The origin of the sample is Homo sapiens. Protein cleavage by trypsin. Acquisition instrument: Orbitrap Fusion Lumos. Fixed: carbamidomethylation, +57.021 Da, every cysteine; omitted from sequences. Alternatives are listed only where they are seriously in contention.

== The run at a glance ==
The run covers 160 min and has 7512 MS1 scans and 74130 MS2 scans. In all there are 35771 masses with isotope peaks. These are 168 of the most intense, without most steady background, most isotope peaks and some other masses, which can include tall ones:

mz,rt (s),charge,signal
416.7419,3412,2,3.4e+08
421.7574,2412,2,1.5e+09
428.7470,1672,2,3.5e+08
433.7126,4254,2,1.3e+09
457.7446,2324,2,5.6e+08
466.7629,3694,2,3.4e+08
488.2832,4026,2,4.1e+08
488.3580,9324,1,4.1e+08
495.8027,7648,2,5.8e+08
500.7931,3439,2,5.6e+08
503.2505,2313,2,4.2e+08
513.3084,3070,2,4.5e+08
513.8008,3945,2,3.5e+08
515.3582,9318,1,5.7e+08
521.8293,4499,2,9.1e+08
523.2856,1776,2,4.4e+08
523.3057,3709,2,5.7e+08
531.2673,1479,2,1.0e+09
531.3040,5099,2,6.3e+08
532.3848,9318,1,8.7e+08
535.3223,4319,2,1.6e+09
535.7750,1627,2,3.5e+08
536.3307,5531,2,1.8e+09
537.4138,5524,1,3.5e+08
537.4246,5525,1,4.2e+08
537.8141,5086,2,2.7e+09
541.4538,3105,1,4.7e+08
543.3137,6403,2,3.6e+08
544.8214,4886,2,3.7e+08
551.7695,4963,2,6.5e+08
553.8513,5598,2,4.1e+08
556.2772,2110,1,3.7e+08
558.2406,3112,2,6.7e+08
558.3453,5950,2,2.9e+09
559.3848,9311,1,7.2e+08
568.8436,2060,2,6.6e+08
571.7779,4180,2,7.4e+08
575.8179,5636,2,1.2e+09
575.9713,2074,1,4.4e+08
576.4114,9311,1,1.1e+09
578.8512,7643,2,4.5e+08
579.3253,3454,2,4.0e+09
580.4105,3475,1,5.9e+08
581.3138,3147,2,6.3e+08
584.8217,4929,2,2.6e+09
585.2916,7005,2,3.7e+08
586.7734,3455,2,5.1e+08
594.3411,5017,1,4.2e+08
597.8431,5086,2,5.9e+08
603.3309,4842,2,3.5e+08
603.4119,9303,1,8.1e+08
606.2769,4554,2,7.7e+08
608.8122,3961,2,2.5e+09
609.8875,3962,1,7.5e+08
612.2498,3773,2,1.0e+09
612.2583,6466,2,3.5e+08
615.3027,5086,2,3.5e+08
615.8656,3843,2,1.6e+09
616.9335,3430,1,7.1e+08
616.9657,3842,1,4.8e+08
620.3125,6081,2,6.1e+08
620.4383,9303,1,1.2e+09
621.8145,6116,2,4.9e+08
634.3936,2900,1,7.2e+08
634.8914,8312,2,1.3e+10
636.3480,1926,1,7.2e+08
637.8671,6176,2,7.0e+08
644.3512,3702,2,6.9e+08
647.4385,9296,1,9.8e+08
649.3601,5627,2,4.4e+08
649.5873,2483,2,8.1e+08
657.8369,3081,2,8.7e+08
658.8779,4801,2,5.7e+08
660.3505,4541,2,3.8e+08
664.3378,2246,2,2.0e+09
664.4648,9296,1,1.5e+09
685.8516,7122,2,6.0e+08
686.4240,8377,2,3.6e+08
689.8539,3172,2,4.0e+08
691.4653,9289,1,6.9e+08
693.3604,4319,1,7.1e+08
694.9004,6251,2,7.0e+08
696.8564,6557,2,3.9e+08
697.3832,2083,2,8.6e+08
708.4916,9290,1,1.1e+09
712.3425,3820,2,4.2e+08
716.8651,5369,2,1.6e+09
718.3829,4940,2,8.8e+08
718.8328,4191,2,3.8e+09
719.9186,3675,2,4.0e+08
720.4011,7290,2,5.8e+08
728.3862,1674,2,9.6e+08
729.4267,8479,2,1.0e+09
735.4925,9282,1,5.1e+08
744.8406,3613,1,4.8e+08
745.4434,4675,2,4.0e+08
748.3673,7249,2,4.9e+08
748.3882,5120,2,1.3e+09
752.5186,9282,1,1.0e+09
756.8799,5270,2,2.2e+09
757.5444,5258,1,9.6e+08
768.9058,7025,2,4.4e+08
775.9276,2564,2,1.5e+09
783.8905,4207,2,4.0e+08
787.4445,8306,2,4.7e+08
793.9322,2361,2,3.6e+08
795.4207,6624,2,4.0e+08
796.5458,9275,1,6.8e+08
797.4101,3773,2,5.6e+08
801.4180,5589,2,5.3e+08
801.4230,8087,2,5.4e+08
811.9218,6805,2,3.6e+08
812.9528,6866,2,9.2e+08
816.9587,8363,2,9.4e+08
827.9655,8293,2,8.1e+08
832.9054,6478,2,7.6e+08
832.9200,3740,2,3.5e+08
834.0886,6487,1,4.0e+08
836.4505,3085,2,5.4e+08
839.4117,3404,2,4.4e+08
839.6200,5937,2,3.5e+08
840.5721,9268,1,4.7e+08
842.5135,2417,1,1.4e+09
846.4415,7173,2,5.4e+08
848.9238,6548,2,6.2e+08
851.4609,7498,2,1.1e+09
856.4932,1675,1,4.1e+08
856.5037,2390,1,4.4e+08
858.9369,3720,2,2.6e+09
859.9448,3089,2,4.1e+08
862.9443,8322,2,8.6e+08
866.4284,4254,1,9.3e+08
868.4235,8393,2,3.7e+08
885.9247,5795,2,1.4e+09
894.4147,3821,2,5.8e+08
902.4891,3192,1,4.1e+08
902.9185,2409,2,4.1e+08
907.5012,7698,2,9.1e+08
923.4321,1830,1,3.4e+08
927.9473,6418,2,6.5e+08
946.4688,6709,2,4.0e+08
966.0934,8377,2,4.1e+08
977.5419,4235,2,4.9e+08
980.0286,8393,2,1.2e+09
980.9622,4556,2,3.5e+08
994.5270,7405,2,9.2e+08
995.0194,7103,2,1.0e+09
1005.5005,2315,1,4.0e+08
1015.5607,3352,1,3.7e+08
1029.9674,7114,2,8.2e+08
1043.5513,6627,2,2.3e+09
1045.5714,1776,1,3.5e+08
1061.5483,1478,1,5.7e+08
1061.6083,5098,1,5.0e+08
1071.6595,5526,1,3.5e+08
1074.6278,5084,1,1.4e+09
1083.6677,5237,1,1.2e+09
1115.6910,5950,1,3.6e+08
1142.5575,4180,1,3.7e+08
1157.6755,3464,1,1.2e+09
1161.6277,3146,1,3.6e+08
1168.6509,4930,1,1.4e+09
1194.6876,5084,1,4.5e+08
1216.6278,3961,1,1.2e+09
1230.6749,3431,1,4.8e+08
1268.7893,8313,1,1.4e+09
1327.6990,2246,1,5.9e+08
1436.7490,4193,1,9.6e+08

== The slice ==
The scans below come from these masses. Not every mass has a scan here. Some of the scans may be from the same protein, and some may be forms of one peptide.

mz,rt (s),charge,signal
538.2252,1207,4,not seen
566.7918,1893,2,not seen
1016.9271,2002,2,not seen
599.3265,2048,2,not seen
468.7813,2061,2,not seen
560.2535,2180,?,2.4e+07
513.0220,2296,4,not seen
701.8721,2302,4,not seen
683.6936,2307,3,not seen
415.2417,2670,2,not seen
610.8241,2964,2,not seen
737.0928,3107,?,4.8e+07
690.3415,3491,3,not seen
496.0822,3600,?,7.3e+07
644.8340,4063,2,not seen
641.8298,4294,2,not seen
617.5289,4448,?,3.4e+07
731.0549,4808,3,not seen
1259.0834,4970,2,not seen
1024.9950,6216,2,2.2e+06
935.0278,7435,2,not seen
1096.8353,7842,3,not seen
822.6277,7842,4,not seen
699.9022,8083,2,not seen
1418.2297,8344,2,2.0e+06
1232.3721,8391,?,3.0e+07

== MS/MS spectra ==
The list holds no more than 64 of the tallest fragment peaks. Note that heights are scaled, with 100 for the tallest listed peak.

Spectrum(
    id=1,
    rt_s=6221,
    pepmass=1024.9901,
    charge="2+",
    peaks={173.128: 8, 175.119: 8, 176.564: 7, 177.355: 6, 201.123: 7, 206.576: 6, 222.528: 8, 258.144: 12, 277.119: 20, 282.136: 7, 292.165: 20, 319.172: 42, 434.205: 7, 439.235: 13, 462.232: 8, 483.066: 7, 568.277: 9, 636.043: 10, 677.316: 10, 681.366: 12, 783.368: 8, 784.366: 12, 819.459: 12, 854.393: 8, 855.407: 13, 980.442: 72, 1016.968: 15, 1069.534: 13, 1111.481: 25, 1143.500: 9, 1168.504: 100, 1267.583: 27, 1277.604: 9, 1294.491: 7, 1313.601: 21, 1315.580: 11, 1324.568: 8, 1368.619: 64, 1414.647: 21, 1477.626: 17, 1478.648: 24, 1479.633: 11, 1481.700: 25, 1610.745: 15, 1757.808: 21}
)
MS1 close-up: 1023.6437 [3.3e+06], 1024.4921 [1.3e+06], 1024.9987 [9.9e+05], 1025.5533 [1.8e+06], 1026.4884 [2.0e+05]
Annotated peaks: 175.119 [y(1)] | 319.172 [y(3)] | 434.205 [y(4)] | 980.442 [y(10)] | 1111.481 [y(11)] | 1168.504 [y(12)] | 1267.583 [y(13)] | 1368.619 [y(14)] | 1481.700 [y(15)] | 1610.745 [y(16)] | 1757.808 [y(17)] | 292.165 [b(2)] | 439.235 [b(3)] | 568.277 [b(4)] | 681.366 [b(5)] | 1069.534 [b(9)] | 173.128 [int TV-CO] | 201.123 [int TV] | 258.144 [int TVG] | 277.119 [int FE]
Top candidate: YKFEITVGMPFSSGADGSR, probability 99%
Probably mixed in: EMFEVTGLHDVDQGWMR, charge 2, m/z 1025.46; its peaks: 677.316 [y(5)] | 1143.500 [y(9)] | 1313.601 [y(11)] | 1414.647 [y(12)]

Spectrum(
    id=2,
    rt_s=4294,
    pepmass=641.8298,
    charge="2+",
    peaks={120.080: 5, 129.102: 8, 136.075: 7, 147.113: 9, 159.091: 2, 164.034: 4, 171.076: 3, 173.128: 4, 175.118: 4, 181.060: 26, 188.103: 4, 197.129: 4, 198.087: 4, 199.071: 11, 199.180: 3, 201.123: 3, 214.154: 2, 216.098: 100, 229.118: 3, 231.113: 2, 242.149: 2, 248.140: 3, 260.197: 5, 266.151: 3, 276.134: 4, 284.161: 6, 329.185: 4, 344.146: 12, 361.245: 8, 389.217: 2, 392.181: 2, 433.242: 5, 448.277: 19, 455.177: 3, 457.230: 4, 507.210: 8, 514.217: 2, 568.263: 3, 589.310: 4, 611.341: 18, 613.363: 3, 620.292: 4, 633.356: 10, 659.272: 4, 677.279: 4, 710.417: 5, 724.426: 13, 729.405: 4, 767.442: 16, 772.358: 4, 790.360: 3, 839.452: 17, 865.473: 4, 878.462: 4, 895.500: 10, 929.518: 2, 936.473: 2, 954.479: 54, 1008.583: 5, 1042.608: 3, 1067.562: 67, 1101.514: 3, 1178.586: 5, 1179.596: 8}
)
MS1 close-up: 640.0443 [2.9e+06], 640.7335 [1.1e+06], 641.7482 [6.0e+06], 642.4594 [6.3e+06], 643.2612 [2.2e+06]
Annotated peaks: 147.113 [y(1)] | 260.197 [y(2)] | 361.245 [y(3)] | 448.277 [y(4)] | 611.341 [y(5)] | 724.426 [y(6)] | 839.452 [y(7)] | 954.479 [y(8)] | 1067.562 [y(9)] | 216.098 [b(2)] | 329.185 [b(3)] | 129.102 [y(1)-H2O] | 936.473 [y(8)-H2O] | 1178.586 [y(10)-NH3] | 589.310 [y(10)-H2O 2+] | 198.087 [b(2)-H2O] | 199.071 [b(2)-NH3] | 188.103 [a(2)] | 201.123 [int ID-CO] | 214.154 [int QI-CO] | 229.118 [int ID] | 242.149 [int QI] | 344.146 [int IDD] | 392.181 [int DLY] | 457.230 [int IDDL] | 507.210 [int DDLY] | 136.075 [imm(Y)]
Top candidate: SQIDDLYSTIK, probability 99%

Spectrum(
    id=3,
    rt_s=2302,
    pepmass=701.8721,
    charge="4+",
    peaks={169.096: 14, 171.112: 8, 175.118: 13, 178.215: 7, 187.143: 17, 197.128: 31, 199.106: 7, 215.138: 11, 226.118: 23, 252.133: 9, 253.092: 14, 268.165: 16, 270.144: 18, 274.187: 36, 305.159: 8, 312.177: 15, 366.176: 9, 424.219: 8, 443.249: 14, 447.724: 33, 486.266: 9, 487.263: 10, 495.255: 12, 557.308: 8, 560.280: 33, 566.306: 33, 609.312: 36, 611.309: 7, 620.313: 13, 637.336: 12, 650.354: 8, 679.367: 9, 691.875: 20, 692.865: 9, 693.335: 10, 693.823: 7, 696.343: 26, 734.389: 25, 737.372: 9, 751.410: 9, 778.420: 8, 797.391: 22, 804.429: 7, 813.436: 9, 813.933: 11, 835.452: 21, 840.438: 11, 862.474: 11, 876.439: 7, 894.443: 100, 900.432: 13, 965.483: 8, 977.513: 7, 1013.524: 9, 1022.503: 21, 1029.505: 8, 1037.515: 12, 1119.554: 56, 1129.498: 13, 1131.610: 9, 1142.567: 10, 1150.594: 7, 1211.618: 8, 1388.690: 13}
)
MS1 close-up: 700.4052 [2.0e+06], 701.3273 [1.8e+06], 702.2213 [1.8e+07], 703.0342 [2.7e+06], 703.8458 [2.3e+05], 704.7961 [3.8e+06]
Annotated peaks: 175.118 [y(1)] | 312.177 [y(2)] | 252.133 [y(6) 3+] | 813.436 [y(14) 2+] | 894.443 [b(7)] | 447.724 [b(7) 2+] | 1022.503 [b(9)] | 737.372 [y(6)-NH3] | 804.429 [y(14)-H2O 2+] | 876.439 [b(7)-H2O] | 813.933 [y(14) 2+ iso1]
Top candidate: RPPWEVEGARPRPGRNPPKQEGHR at M+1, probability 80%; or anything else, probability 20%

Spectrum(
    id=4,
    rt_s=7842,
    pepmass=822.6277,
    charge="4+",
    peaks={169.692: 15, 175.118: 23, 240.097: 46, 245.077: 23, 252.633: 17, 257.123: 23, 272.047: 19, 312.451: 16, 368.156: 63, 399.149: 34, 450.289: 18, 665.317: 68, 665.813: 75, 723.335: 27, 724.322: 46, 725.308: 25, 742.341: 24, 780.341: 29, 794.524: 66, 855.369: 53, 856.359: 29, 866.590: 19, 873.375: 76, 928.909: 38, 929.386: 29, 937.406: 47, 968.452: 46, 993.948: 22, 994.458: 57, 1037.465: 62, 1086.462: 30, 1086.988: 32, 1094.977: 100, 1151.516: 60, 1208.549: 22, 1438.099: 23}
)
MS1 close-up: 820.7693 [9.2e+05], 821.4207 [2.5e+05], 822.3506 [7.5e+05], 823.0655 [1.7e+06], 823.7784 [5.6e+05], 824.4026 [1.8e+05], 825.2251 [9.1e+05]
Annotated peaks: 175.118 [y(1)] | 665.317 [y(10) 2+] | 780.341 [y(12) 2+] | 937.406 [y(14) 2+] | 993.948 [y(15) 2+] | 1037.465 [y(16) 2+] | 1094.977 [y(17) 2+] | 1151.516 [y(18) 2+] | 968.452 [y(23) 3+] | 257.123 [b(2)] | 742.341 [b(6)] | 873.375 [b(7)] | 1086.462 [y(17)-NH3 2+] | 240.097 [b(2)-NH3] | 368.156 [b(3)-NH3] | 724.322 [b(6)-H2O] | 725.308 [b(6)-NH3] | 855.369 [b(7)-H2O] | 245.077 [int ED]
Top candidate: QQQLEDMIIDSLQWDDHREETEELMR, probability 90%

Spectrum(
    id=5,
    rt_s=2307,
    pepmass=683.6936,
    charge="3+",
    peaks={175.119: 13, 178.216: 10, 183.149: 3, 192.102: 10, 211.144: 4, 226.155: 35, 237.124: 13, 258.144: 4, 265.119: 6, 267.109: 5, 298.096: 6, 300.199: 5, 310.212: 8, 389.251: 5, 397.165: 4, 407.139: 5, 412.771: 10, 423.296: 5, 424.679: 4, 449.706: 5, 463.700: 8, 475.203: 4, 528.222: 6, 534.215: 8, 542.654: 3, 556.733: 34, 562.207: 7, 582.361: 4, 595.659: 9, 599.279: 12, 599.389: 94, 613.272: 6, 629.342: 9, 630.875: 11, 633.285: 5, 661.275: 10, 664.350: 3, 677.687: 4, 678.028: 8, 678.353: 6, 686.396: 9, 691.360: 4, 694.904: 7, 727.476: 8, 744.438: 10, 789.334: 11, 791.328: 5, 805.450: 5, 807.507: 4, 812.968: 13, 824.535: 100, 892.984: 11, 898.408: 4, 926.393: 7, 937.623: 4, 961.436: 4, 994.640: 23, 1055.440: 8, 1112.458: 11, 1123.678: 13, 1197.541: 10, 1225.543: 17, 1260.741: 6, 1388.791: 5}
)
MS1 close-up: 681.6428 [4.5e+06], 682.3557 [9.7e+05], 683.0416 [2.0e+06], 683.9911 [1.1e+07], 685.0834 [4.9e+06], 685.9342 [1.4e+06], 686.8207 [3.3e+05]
Annotated peaks: 175.119 [y(1)] | 389.251 [y(3)] | 599.389 [y(5)] | 300.199 [y(5) 2+] | 727.476 [y(6)] | 824.535 [y(7)] | 412.771 [y(7) 2+] | 937.623 [y(8)] | 994.640 [y(9)] | 1123.678 [y(10)] | 1260.741 [y(11)] | 630.875 [y(11) 2+] | 1388.791 [y(12)] | 694.904 [y(12) 2+] | 744.438 [y(13) 2+] | 812.968 [y(14) 2+] | 892.984 [y(15) 2+] | 595.659 [y(15) 3+] | 629.342 [y(16) 3+] | 265.119 [b(2)] | 562.207 [b(4)] | 661.275 [b(5)] | 789.334 [b(6)] | 926.393 [b(7)] | 463.700 [b(7) 2+] | 1055.440 [b(8)] | 528.222 [b(8) 2+] | 1112.458 [b(9)] | 556.733 [b(9) 2+] | 1225.543 [b(10)] | 613.272 [b(10) 2+] | 582.361 [y(5)-NH3] | 807.507 [y(7)-NH3] | 686.396 [y(12)-NH3 2+] | 407.139 [b(3)-H2O] | 237.124 [a(2)] | 534.215 [a(4)] | 633.285 [a(5)] | 1197.541 [a(10)] | 677.687 [prec-H2O 3+] | 183.149 [int LP-CO] | 211.144 [int LP] | 226.155 [int PK] | 267.109 [int HE] | 298.096 [int CH] | 397.165 [int CHV] | 678.028 [prec-H2O 3+ iso1]
Top candidate: YTCHVQHEGLPKPLTLR, probability 99%

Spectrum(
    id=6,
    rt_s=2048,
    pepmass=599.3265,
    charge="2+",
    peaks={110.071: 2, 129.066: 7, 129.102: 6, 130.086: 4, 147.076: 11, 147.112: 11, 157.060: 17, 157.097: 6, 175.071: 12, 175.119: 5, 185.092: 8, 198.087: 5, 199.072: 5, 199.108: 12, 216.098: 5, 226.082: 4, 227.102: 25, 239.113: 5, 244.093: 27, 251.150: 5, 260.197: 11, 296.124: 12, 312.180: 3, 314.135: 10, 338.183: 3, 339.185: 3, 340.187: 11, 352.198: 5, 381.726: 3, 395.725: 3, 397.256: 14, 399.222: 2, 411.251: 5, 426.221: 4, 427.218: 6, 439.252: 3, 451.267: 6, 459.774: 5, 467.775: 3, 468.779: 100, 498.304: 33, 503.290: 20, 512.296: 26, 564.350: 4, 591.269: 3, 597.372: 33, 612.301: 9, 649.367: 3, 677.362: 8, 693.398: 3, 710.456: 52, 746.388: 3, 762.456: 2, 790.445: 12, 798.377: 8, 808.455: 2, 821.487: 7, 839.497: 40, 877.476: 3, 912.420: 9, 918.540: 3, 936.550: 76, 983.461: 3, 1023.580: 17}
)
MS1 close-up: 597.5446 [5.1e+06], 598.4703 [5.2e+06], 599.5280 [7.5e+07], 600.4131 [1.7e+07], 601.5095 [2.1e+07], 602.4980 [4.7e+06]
Annotated peaks: 147.112 [y(1)] | 260.197 [y(2)] | 397.256 [y(3)] | 498.304 [y(4)] | 597.372 [y(5)] | 710.456 [y(6)] | 839.497 [y(7)] | 936.550 [y(8)] | 468.779 [y(8) 2+] | 1023.580 [y(9)] | 512.296 [y(9) 2+] | 175.071 [b(2)] | 129.102 [y(1)-H2O] | 130.086 [y(1)-NH3] | 821.487 [y(7)-H2O] | 411.251 [y(7)-H2O 2+] | 918.540 [y(8)-H2O] | 459.774 [y(8)-H2O 2+] | 503.290 [y(9)-H2O 2+] | 157.060 [b(2)-H2O] | 244.093 [b(3)-H2O] | 147.076 [a(2)] | 157.097 [int SP-CO] | 185.092 [int SP] | 199.108 [int PE-CO] | 227.102 [int PE] | 239.113 [int TH] | 251.150 [int HL] | 296.124 [int SPE-H2O] | 314.135 [int SPE] | 338.183 [int VTH] | 340.187 [int PEL] | 352.198 [int THL] | 427.218 [int SPEL] | 439.252 [int PELV] | 451.267 [int LVTH] | 677.362 [int PELVTH] | 110.071 [imm(H)]
Top candidate: SSSPELVTHLK, probability 99%

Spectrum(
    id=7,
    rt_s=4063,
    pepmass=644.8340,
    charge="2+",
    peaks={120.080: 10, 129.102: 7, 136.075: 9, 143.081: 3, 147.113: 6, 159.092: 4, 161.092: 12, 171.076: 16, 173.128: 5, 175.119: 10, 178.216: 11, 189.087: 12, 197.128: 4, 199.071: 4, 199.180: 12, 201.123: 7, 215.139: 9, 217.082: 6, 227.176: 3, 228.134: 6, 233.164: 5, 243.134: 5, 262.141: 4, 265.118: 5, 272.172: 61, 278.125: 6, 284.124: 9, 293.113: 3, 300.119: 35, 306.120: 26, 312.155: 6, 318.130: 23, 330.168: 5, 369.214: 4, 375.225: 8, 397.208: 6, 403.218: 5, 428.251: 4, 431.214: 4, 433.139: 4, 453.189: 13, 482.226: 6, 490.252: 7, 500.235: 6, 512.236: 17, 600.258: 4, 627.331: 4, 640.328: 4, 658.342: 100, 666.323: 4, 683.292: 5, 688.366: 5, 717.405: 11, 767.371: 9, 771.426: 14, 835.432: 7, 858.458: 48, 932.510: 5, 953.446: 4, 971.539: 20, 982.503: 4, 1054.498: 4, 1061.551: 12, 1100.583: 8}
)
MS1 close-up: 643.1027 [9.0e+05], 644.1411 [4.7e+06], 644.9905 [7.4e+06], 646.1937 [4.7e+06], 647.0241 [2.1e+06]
Annotated peaks: 147.113 [y(1)] | 262.141 [y(2)] | 375.225 [y(3)] | 490.252 [y(4)] | 658.342 [y(6)] | 771.426 [y(7)] | 858.458 [y(8)] | 971.539 [y(9)] | 1100.583 [y(10)] | 189.087 [b(2)] | 318.130 [b(3)] | 431.214 [b(4)] | 129.102 [y(1)-H2O] | 640.328 [y(6)-H2O] | 171.076 [b(2)-H2O] | 300.119 [b(3)-H2O] | 500.235 [b(5)-H2O] | 161.092 [a(2)] | 403.218 [a(4)] | 173.128 [int IS-CO] | 199.071 [int SE-H2O] | 201.123 [int IS] | 215.139 [int EI-CO] | 217.082 [int SE] | 243.134 [int EI] | 284.124 [int PAD] | 312.155 [int SEI-H2O] | 330.168 [int SEI] | 369.214 [int SIPA] | 397.208 [int IPAD] | 512.236 [int PADLD]
Top candidate: TSEISIPADLDK, probability 99%

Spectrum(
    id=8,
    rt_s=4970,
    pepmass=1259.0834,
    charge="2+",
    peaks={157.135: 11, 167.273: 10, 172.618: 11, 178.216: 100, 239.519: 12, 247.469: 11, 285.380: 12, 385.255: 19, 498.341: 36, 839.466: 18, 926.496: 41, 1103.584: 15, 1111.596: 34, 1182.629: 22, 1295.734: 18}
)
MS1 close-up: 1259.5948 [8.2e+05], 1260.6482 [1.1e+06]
Annotated peaks: 385.255 [y(3)] | 498.341 [y(4)] | 839.466 [y(7)] | 926.496 [y(8)] | 1111.596 [y(10)] | 1182.629 [y(11)] | 1295.734 [y(12)]
Top candidate: FLQDDEDDDELAGKSPEDLPLR, probability 90%

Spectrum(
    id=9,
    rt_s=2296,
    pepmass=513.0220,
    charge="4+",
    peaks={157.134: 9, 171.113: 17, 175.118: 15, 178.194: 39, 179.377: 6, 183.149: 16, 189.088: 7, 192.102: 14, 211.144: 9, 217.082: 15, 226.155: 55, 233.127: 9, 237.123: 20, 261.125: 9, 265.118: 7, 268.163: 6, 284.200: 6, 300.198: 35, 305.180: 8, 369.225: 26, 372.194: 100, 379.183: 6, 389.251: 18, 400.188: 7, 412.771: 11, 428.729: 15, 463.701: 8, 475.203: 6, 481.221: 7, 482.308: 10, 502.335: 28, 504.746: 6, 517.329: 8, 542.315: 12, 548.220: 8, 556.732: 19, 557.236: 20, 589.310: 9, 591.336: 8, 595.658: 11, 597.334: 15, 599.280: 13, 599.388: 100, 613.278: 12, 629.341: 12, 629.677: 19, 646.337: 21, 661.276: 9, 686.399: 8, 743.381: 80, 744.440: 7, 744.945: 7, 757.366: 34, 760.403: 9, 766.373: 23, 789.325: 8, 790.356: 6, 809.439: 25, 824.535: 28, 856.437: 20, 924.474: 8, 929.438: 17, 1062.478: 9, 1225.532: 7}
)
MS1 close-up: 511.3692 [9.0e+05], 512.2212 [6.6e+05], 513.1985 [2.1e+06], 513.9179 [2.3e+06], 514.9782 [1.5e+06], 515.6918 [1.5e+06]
The same neutral mass as scan 5, at another charge and at about the same time. Recurring here: scan 5's y(3), y(5), y(5) 2+, y(7), y(7) 2+, y(13) 2+, y(15) 3+ and y(16) 3+.
Annotated peaks: 175.118 [y(1)] | 389.251 [y(3)] | 502.335 [y(4)] | 599.388 [y(5)] | 300.198 [y(5) 2+] | 824.535 [y(7)] | 412.771 [y(7) 2+] | 744.440 [y(13) 2+] | 542.315 [y(14) 3+] | 595.658 [y(15) 3+] | 629.341 [y(16) 3+] | 265.118 [b(2)] | 661.276 [b(5)] | 463.701 [b(7) 2+] | 556.732 [b(9) 2+] | 1225.532 [b(10)] | 613.278 [b(10) 2+] | 548.220 [b(9)-NH3 2+] | 237.123 [a(2)] | 268.163 [int GLP] | 557.236 [b(9) 2+ iso1] | 629.677 [y(16) 3+ iso1] | 744.945 [y(13) 2+ iso1]
Top candidate: YTCHVQHEGLPKPLTLR, probability 99%

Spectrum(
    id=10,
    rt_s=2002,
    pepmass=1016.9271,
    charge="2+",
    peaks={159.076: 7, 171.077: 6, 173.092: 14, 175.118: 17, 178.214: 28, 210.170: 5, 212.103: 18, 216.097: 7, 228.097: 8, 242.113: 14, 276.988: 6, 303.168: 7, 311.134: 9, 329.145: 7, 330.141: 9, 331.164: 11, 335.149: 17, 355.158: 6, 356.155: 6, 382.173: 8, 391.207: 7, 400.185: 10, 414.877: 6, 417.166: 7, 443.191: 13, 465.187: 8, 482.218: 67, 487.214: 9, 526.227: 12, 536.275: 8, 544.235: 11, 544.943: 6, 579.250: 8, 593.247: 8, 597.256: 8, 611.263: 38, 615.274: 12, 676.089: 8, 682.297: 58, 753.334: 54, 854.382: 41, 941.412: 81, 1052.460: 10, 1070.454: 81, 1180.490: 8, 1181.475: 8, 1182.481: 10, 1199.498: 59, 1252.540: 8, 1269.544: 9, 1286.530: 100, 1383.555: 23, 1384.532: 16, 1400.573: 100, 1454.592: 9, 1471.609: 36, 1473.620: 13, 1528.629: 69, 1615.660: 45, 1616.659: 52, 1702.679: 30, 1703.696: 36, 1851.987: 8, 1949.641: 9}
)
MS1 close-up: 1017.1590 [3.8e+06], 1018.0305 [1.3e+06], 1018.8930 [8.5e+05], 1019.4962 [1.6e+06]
Annotated peaks: 175.118 [y(1)] | 335.149 [y(2)] | 482.218 [y(3)] | 611.263 [y(4)] | 682.297 [y(5)] | 753.334 [y(6)] | 854.382 [y(7)] | 941.412 [y(8)] | 1070.454 [y(9)] | 1199.498 [y(10)] | 1286.530 [y(11)] | 1400.573 [y(12)] | 1471.609 [y(13)] | 1528.629 [y(14)] | 1615.660 [y(15)] | 173.092 [b(2)] | 331.164 [b(4)] | 465.187 [y(3)-NH3] | 593.247 [y(4)-H2O] | 1182.481 [y(10)-NH3] | 1383.555 [y(12)-NH3] | 1454.592 [y(13)-NH3] | 212.103 [b(3)-H2O] | 400.185 [b(5)-H2O] | 487.214 [b(6)-H2O] | 544.235 [b(7)-H2O] | 615.274 [b(8)-H2O] | 303.168 [a(4)] | 159.076 [int TG] | 216.097 [int SGA] | 330.141 [int SGAN] | 1616.659 [y(15) iso1]
Top candidate: ATGTSSGANSEESTAAEFCR, probability 99%

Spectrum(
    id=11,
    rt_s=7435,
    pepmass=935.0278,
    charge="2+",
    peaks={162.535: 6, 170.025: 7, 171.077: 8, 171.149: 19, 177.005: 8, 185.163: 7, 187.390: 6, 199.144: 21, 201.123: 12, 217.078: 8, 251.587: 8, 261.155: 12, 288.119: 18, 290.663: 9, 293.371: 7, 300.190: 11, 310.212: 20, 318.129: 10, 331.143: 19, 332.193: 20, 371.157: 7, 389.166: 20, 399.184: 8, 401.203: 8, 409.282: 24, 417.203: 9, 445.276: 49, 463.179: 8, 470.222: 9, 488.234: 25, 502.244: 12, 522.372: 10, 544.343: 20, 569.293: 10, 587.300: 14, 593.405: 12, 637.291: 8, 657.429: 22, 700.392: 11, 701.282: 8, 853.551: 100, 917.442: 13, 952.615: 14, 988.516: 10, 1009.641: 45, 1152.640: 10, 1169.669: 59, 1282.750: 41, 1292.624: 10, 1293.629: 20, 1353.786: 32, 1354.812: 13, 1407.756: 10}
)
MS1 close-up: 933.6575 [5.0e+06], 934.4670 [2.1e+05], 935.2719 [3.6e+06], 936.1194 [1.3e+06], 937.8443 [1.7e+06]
Annotated peaks: 261.155 [y(2)] | 332.193 [y(3)] | 445.276 [y(4)] | 544.343 [y(5)] | 657.429 [y(6)] | 853.551 [y(8)] | 952.615 [y(9)] | 1009.641 [y(10)] | 1169.669 [y(11)] | 1282.750 [y(12)] | 1353.786 [y(13)] | 199.144 [b(2)] | 300.190 [b(3)] | 587.300 [b(6)] | 700.392 [b(7)] | 917.442 [b(9)] | 1152.640 [y(11)-NH3] | 569.293 [b(6)-H2O] | 171.149 [a(2)] | 201.123 [int VT] | 288.119 [int SEA] | 310.212 [int PVL] | 318.129 [int TSE] | 331.143 [int LCG] | 389.166 [int TSEA] | 401.203 [int SEAL] | 409.282 [int VPVL] | 593.405 [int PVLVLA]
Top candidate: VVTSEALCGVPVLVLANK, probability 99%

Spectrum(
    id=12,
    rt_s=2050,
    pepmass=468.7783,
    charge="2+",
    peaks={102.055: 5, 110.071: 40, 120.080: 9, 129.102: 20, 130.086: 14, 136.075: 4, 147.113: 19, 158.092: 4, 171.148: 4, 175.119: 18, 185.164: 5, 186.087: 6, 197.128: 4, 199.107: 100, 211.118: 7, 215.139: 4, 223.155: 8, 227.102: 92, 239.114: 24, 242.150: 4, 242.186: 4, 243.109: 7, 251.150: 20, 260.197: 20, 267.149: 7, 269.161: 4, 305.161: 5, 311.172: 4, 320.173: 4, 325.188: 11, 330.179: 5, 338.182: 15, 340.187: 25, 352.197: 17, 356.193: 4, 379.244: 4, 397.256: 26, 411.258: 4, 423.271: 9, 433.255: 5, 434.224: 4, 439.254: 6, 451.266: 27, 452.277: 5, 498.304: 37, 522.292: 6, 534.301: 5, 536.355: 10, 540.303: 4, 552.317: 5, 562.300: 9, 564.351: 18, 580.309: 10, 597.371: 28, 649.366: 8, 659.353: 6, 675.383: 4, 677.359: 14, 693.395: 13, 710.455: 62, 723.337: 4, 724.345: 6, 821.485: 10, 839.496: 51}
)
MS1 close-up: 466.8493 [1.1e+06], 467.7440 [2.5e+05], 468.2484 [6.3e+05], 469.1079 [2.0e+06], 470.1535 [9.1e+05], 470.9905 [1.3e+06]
Against scan 6, this peptide measures about 261.10 Da lighter. Recurring here: that scan's y(1), y(2), y(3), y(4), y(5), y(6) and y(7).
Annotated peaks: 147.113 [y(1)] | 260.197 [y(2)] | 397.256 [y(3)] | 498.304 [y(4)] | 597.371 [y(5)] | 710.455 [y(6)] | 839.496 [y(7)] | 227.102 [b(2)] | 340.187 [b(3)] | 439.254 [b(4)] | 540.303 [b(5)] | 677.359 [b(6)] | 129.102 [y(1)-H2O] | 130.086 [y(1)-NH3] | 242.186 [y(2)-H2O] | 379.244 [y(3)-H2O] | 821.485 [y(7)-H2O] | 522.292 [b(5)-H2O] | 659.353 [b(6)-H2O] | 330.179 [b(6)-H2O 2+] | 199.107 [a(2)] | 411.258 [a(4)] | 649.366 [a(6)] | 211.118 [int TH-CO] | 223.155 [int HL-CO] | 239.114 [int TH] | 251.150 [int HL] | 320.173 [int VTH-H2O] | 338.182 [int VTH] | 352.197 [int THL] | 451.266 [int LVTH] | 102.055 [imm(E)] | 110.071 [imm(H)]
Top candidate: PELVTHLK, probability 99%

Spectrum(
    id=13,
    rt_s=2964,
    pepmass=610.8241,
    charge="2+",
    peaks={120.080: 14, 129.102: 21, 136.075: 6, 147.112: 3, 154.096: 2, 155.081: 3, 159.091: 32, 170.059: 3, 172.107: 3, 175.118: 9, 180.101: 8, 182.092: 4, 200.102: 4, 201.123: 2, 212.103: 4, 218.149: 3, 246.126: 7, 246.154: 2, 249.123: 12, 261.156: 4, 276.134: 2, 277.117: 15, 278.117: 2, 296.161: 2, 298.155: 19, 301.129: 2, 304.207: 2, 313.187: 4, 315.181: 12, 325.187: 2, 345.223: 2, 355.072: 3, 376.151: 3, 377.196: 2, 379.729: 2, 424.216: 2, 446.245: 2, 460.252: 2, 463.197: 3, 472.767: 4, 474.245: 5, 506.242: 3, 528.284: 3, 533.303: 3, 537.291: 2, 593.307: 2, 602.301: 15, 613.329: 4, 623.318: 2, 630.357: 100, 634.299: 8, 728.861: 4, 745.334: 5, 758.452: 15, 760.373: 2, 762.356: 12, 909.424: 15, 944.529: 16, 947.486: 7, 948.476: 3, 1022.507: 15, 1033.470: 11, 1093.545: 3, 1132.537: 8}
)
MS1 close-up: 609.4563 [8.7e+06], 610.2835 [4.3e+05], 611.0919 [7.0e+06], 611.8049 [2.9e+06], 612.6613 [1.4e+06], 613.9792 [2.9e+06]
Annotated peaks: 175.118 [y(1)] | 533.303 [y(5)] | 630.357 [y(6)] | 758.452 [y(7)] | 379.729 [y(7) 2+] | 944.529 [y(8)] | 472.767 [y(8) 2+] | 537.291 [y(9) 2+] | 277.117 [b(2)] | 463.197 [b(3)] | 613.329 [y(6)-NH3] | 528.284 [y(9)-H2O 2+] | 249.123 [a(2)] | 201.123 [int SL] | 315.181 [int WK] | 120.080 [imm(F)] | 159.091 [imm(W)]
Top candidate: FEWKPASSLR, probability 99%
Probably mixed in: IM[Oxidation]DPNIVGSEHYDVAR, charge 3, m/z 611.29; its peaks: 246.154 [y(2)] | 345.223 [y(3)] | 376.151 [b(3)] | 460.252 [y(4)] | 623.318 [y(5)] | 760.373 [y(6)] | 1033.470 [y(9)] | 1132.537 [y(10)]

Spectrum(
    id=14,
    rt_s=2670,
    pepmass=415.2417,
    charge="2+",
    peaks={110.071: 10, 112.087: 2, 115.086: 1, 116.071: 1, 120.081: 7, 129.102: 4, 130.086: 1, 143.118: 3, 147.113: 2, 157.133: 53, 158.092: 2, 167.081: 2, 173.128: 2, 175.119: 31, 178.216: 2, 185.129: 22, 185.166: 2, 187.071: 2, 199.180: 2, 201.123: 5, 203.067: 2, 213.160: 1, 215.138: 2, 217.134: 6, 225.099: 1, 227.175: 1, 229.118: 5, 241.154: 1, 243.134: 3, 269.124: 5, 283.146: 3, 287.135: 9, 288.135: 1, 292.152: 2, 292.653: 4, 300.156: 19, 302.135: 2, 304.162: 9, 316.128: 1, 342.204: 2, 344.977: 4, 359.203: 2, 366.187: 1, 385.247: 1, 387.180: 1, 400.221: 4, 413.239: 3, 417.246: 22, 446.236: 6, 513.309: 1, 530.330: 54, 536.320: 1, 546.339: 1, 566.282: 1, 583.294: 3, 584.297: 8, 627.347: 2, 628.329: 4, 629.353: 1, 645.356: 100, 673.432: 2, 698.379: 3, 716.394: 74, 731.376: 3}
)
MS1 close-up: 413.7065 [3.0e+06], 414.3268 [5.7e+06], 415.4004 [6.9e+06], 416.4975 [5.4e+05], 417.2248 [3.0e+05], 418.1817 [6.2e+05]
Annotated peaks: 175.119 [y(1)] | 304.162 [y(2)] | 417.246 [y(3)] | 530.330 [y(4)] | 645.356 [y(5)] | 716.394 [y(6)] | 185.129 [b(2)] | 300.156 [b(3)] | 413.239 [b(4)] | 158.092 [y(1)-NH3] | 287.135 [y(2)-NH3] | 400.221 [y(3)-NH3] | 627.347 [y(5)-H2O] | 628.329 [y(5)-NH3] | 698.379 [y(6)-H2O] | 157.133 [a(2)] | 385.247 [a(4)] | 187.071 [int AD] | 199.180 [int LI-CO] | 201.123 [int DL-CO] | 215.138 [int IE-CO] | 227.175 [int LI] | 229.118 [int DL] | 243.134 [int IE] | 342.204 [int DLI] | 112.087 [imm(R-NH3)]
Top candidate: LADLIER, probability 99%

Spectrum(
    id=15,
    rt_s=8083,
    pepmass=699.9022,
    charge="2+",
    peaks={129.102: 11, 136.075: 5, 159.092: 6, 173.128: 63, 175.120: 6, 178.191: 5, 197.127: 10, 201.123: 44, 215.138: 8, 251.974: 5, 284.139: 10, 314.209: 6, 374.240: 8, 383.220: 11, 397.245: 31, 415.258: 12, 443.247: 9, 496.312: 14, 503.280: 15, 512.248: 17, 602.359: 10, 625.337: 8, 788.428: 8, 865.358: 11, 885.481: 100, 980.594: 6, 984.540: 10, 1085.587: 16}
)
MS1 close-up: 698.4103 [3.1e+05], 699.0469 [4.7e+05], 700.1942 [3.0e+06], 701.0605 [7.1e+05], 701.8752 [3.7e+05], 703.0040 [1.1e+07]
Annotated peaks: 374.240 [y(4)] | 503.280 [y(5)] | 602.359 [y(6)] | 788.428 [y(7)] | 885.481 [y(8)] | 443.247 [y(8) 2+] | 984.540 [y(9)] | 1085.587 [y(10)] | 201.123 [b(2)] | 314.209 [b(3)] | 415.258 [b(4)] | 129.102 [y(1)-H2O] | 397.245 [b(4)-H2O] | 496.312 [b(5)-H2O] | 173.128 [a(2)] | 197.127 [int VP] | 215.138 [int LT] | 284.139 [int PW] | 512.248 [int PWVE] | 625.337 [int PWVEL] | 159.092 [imm(W)]
Top candidate: SILTVPWVELGGK, probability 99%

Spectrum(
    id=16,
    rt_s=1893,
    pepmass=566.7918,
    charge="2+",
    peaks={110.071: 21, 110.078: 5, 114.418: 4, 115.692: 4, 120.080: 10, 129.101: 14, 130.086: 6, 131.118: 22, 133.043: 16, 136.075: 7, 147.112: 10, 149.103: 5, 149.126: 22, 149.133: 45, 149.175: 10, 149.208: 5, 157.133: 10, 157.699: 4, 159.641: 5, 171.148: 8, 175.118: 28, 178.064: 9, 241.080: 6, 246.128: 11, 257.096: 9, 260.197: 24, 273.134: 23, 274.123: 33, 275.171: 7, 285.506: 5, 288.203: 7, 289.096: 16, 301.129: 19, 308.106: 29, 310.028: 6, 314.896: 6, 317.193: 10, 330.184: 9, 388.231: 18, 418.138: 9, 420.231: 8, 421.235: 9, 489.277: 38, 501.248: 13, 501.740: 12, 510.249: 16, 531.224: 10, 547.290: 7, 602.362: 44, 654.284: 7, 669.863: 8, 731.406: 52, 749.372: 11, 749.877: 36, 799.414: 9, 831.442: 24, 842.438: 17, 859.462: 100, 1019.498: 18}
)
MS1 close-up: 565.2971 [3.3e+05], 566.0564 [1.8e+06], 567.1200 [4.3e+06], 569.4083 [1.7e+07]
Annotated peaks: 175.118 [y(1)] | 317.193 [y(3)] | 388.231 [y(4)] | 489.277 [y(5)] | 602.362 [y(6)] | 731.406 [y(7)] | 859.462 [y(8)] | 1019.498 [y(9)] | 510.249 [y(9) 2+] | 274.123 [b(2)] | 531.224 [b(4)] | 842.438 [y(8)-NH3] | 421.235 [y(8)-H2O 2+] | 501.248 [y(9)-H2O 2+] | 501.740 [y(9)-NH3 2+] | 246.128 [a(2)] | 289.096 [int CQ] | 418.138 [int CQE] | 133.043 [imm(C(cam))]
Top candidate: ICQELTAAAR, probability 99%

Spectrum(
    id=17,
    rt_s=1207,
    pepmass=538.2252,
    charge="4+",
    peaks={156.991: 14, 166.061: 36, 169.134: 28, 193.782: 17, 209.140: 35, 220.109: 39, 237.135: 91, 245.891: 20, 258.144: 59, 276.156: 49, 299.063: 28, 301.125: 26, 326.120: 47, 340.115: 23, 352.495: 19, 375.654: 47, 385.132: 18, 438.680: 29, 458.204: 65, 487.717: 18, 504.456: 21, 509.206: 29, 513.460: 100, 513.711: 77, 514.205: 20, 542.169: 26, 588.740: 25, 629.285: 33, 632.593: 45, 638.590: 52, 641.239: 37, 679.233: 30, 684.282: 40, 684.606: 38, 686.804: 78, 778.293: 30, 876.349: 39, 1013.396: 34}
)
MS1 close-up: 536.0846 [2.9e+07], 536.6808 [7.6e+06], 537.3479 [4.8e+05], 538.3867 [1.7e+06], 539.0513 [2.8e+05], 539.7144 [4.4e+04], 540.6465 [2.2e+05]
Annotated peaks: 276.156 [y(2)] | 629.285 [y(5)] | 876.349 [y(7)] | 438.680 [y(7) 2+] | 1013.396 [y(8)] | 588.740 [y(9) 2+] | 686.804 [y(11) 2+] | 458.204 [y(11) 3+] | 638.590 [y(15) 3+] | 684.282 [y(16) 3+] | 513.460 [y(16) 4+] | 237.135 [b(2)] | 641.239 [b(5)] | 778.293 [b(6)] | 487.717 [b(8) 2+] | 258.144 [y(2)-H2O] | 209.140 [a(2)] | 385.132 [int HSC] | 542.169 [int HECD] | 513.711 [y(16) 4+ iso1]
Top candidate: VHECDHPVYHSCHSEEK, probability 99%

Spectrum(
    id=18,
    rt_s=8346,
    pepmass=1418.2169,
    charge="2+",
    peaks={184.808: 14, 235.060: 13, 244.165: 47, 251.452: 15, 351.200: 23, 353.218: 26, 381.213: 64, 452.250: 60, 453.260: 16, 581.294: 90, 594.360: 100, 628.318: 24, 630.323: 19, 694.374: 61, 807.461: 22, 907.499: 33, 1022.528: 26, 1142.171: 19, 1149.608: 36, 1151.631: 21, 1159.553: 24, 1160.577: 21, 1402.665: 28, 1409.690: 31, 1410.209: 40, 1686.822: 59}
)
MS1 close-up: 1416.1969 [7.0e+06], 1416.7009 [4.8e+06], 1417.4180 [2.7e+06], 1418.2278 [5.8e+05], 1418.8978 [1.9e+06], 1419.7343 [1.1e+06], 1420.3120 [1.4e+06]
Annotated peaks: 244.165 [y(2)] | 594.360 [y(6)] | 907.499 [y(10)] | 1022.528 [y(11)] | 1402.665 [y(14)] | 1686.822 [y(17)] | 381.213 [b(4)] | 452.250 [b(5)] | 581.294 [b(6)] | 694.374 [b(7)] | 807.461 [b(8)] | 1149.608 [b(11)] | 353.218 [a(4)] | 1409.690 [prec-NH3 2+] | 351.200 [int PGPV]
Top candidate: [Gln->pyro-Glu]-QVAVAELLENVGQVNEHDGGAQPGPVPK, probability 90%

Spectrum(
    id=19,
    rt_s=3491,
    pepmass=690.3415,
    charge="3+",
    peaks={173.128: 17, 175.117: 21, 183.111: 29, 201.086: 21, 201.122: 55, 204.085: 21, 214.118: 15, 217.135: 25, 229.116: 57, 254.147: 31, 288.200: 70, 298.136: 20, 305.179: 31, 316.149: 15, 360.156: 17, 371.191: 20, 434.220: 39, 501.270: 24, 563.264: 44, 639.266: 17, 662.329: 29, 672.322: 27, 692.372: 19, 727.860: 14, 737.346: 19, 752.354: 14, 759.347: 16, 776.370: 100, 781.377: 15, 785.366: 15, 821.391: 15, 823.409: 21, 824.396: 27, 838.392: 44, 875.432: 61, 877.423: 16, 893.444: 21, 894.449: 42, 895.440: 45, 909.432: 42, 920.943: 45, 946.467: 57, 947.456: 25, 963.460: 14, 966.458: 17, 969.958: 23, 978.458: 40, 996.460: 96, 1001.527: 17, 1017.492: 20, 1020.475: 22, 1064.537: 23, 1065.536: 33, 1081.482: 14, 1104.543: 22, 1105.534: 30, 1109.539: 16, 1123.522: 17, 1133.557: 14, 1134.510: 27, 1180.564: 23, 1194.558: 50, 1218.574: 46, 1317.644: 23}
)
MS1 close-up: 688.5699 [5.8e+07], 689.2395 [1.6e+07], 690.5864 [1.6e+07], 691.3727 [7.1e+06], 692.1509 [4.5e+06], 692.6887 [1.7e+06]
Annotated peaks: 305.179 [y(3)] | 434.220 [y(4)] | 563.264 [y(5)] | 662.329 [y(6)] | 776.370 [y(7)] | 875.432 [y(8)] | 946.467 [y(9)] | 1017.492 [y(10)] | 1104.543 [y(11)] | 1218.574 [y(12)] | 1317.644 [y(13)] | 727.860 [y(14) 2+] | 785.366 [y(15) 2+] | 877.423 [y(17) 2+] | 920.943 [y(18) 2+] | 978.458 [y(19) 2+] | 229.116 [b(2)] | 316.149 [b(3)] | 752.354 [b(7)] | 1123.522 [b(11)] | 1194.558 [b(12)] | 759.347 [y(7)-NH3] | 969.958 [y(19)-NH3 2+] | 298.136 [b(3)-H2O] | 947.456 [b(9)-H2O] | 1105.534 [b(11)-H2O] | 201.122 [a(2)] | 214.118 [int VN]
Top candidate: IDSIADHVNSAAVNVEEGTK, probability 99%

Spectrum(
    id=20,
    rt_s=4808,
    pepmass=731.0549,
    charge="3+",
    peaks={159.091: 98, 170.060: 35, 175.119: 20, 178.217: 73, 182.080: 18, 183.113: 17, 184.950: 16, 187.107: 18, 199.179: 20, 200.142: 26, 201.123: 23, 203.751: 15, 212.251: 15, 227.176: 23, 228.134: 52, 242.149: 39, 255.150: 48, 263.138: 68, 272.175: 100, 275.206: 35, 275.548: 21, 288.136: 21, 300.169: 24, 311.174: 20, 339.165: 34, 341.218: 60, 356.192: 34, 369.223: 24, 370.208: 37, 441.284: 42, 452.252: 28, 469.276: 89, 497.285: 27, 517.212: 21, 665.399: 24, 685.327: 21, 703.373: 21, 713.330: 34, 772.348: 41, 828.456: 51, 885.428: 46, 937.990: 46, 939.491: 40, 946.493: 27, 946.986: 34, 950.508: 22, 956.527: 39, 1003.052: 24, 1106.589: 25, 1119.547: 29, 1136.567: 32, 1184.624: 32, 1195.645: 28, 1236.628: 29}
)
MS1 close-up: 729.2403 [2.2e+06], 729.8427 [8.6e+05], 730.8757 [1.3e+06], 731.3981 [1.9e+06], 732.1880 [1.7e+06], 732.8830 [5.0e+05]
Annotated peaks: 275.206 [y(2)] | 665.399 [y(5)] | 828.456 [y(6)] | 1184.624 [y(9)] | 946.493 [y(15) 2+] | 300.169 [b(2)] | 1136.567 [b(9)] | 939.491 [y(7)-NH3] | 937.990 [y(15)-NH3 2+] | 1119.547 [b(9)-NH3] | 272.175 [a(2)] | 159.091 [imm(W)] | 946.986 [y(15) 2+ iso1]
Top candidate: WLQLTHEVEVQYYNIKK, probability 99%

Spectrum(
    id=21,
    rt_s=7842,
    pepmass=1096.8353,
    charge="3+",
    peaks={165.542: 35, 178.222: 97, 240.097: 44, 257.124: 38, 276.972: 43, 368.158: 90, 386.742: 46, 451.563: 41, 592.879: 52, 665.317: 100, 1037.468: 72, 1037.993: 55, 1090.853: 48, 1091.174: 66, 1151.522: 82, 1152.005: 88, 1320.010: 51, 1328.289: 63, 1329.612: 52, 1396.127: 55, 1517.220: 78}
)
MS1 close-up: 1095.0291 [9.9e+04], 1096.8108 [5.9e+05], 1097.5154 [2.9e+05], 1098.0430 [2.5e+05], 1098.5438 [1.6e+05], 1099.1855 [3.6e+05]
Annotated peaks: 1329.612 [y(10)] | 665.317 [y(10) 2+] | 1037.468 [y(16) 2+] | 1151.522 [y(18) 2+] | 257.124 [b(2)] | 240.097 [b(2)-NH3] | 368.158 [b(3)-NH3]
Top candidate: QQQLEDMIIDSLQWDDHREETEELMR at M+1, probability 60%; or anything else, probability 40%

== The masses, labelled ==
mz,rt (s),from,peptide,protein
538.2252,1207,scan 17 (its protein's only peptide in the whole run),VHECDHPVYHSCHSEEK,NFX1 (rests on one peptide)
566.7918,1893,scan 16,ICQELTAAAR,TARS2
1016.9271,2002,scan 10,ATGTSSGANSEESTAAEFCR,STIM1
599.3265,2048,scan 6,SSSPELVTHLK,ARHGAP1
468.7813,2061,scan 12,PELVTHLK,ARHGAP1
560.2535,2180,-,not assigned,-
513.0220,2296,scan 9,YTCHVQHEGLPKPLTLR,HLA-A (or a close relative)
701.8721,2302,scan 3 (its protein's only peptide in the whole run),RPPWEVEGARPRPGRNPPKQEGHR at M+1 (uncertain),"NFX1, if the peptide is right (rests on one peptide)"
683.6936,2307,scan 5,YTCHVQHEGLPKPLTLR,HLA-A (or a close relative)
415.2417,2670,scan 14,LADLIER,ALDH2 (or a close relative)
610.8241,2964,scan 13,FEWKPASSLR,PTDSS2
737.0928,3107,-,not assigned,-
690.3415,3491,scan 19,IDSIADHVNSAAVNVEEGTK,STX17
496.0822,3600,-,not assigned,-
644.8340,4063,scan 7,TSEISIPADLDK,UTRN
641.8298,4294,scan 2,SQIDDLYSTIK,ACSL1
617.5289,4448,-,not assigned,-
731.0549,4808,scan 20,WLQLTHEVEVQYYNIKK,STIM1
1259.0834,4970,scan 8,FLQDDEDDDELAGKSPEDLPLR,WFS1
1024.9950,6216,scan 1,YKFEITVGMPFSSGADGSR,WFS1
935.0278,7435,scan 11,VVTSEALCGVPVLVLANK,ARFRP1
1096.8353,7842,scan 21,QQQLEDMIIDSLQWDDHREETEELMR at M+1 (uncertain),"UTRN, if the peptide is right"
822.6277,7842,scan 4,QQQLEDMIIDSLQWDDHREETEELMR,UTRN
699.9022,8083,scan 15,SILTVPWVELGGK,OSBPL11
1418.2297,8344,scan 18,[Gln->pyro-Glu]-QVAVAELLENVGQVNEHDGGAQPGPVPK,WFS1
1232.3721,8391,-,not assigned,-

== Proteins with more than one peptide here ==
- Scans 1, 8 and 18: 3 peptides of Wolframin (WFS1, O76024). These scans cover residues 194-221, 264-285 and 773-791 of its 890 residues.
- Scans 4 and 7: 2 peptides of Utrophin (UTRN, P46939). These scans cover residues 2222-2233 and 2328-2353 of its 3433 residues. Scan 21 may belong here too.
- Scans 6 and 12: 2 peptides of Rho GTPase-activating protein 1 (ARHGAP1, Q07960). These scans cover residues 49-59 of its 439 residues.
- Scans 10 and 20: 2 peptides of Stromal interaction molecule 1 (STIM1, Q13586). These scans cover residues 31-50 and 350-366 of its 685 residues.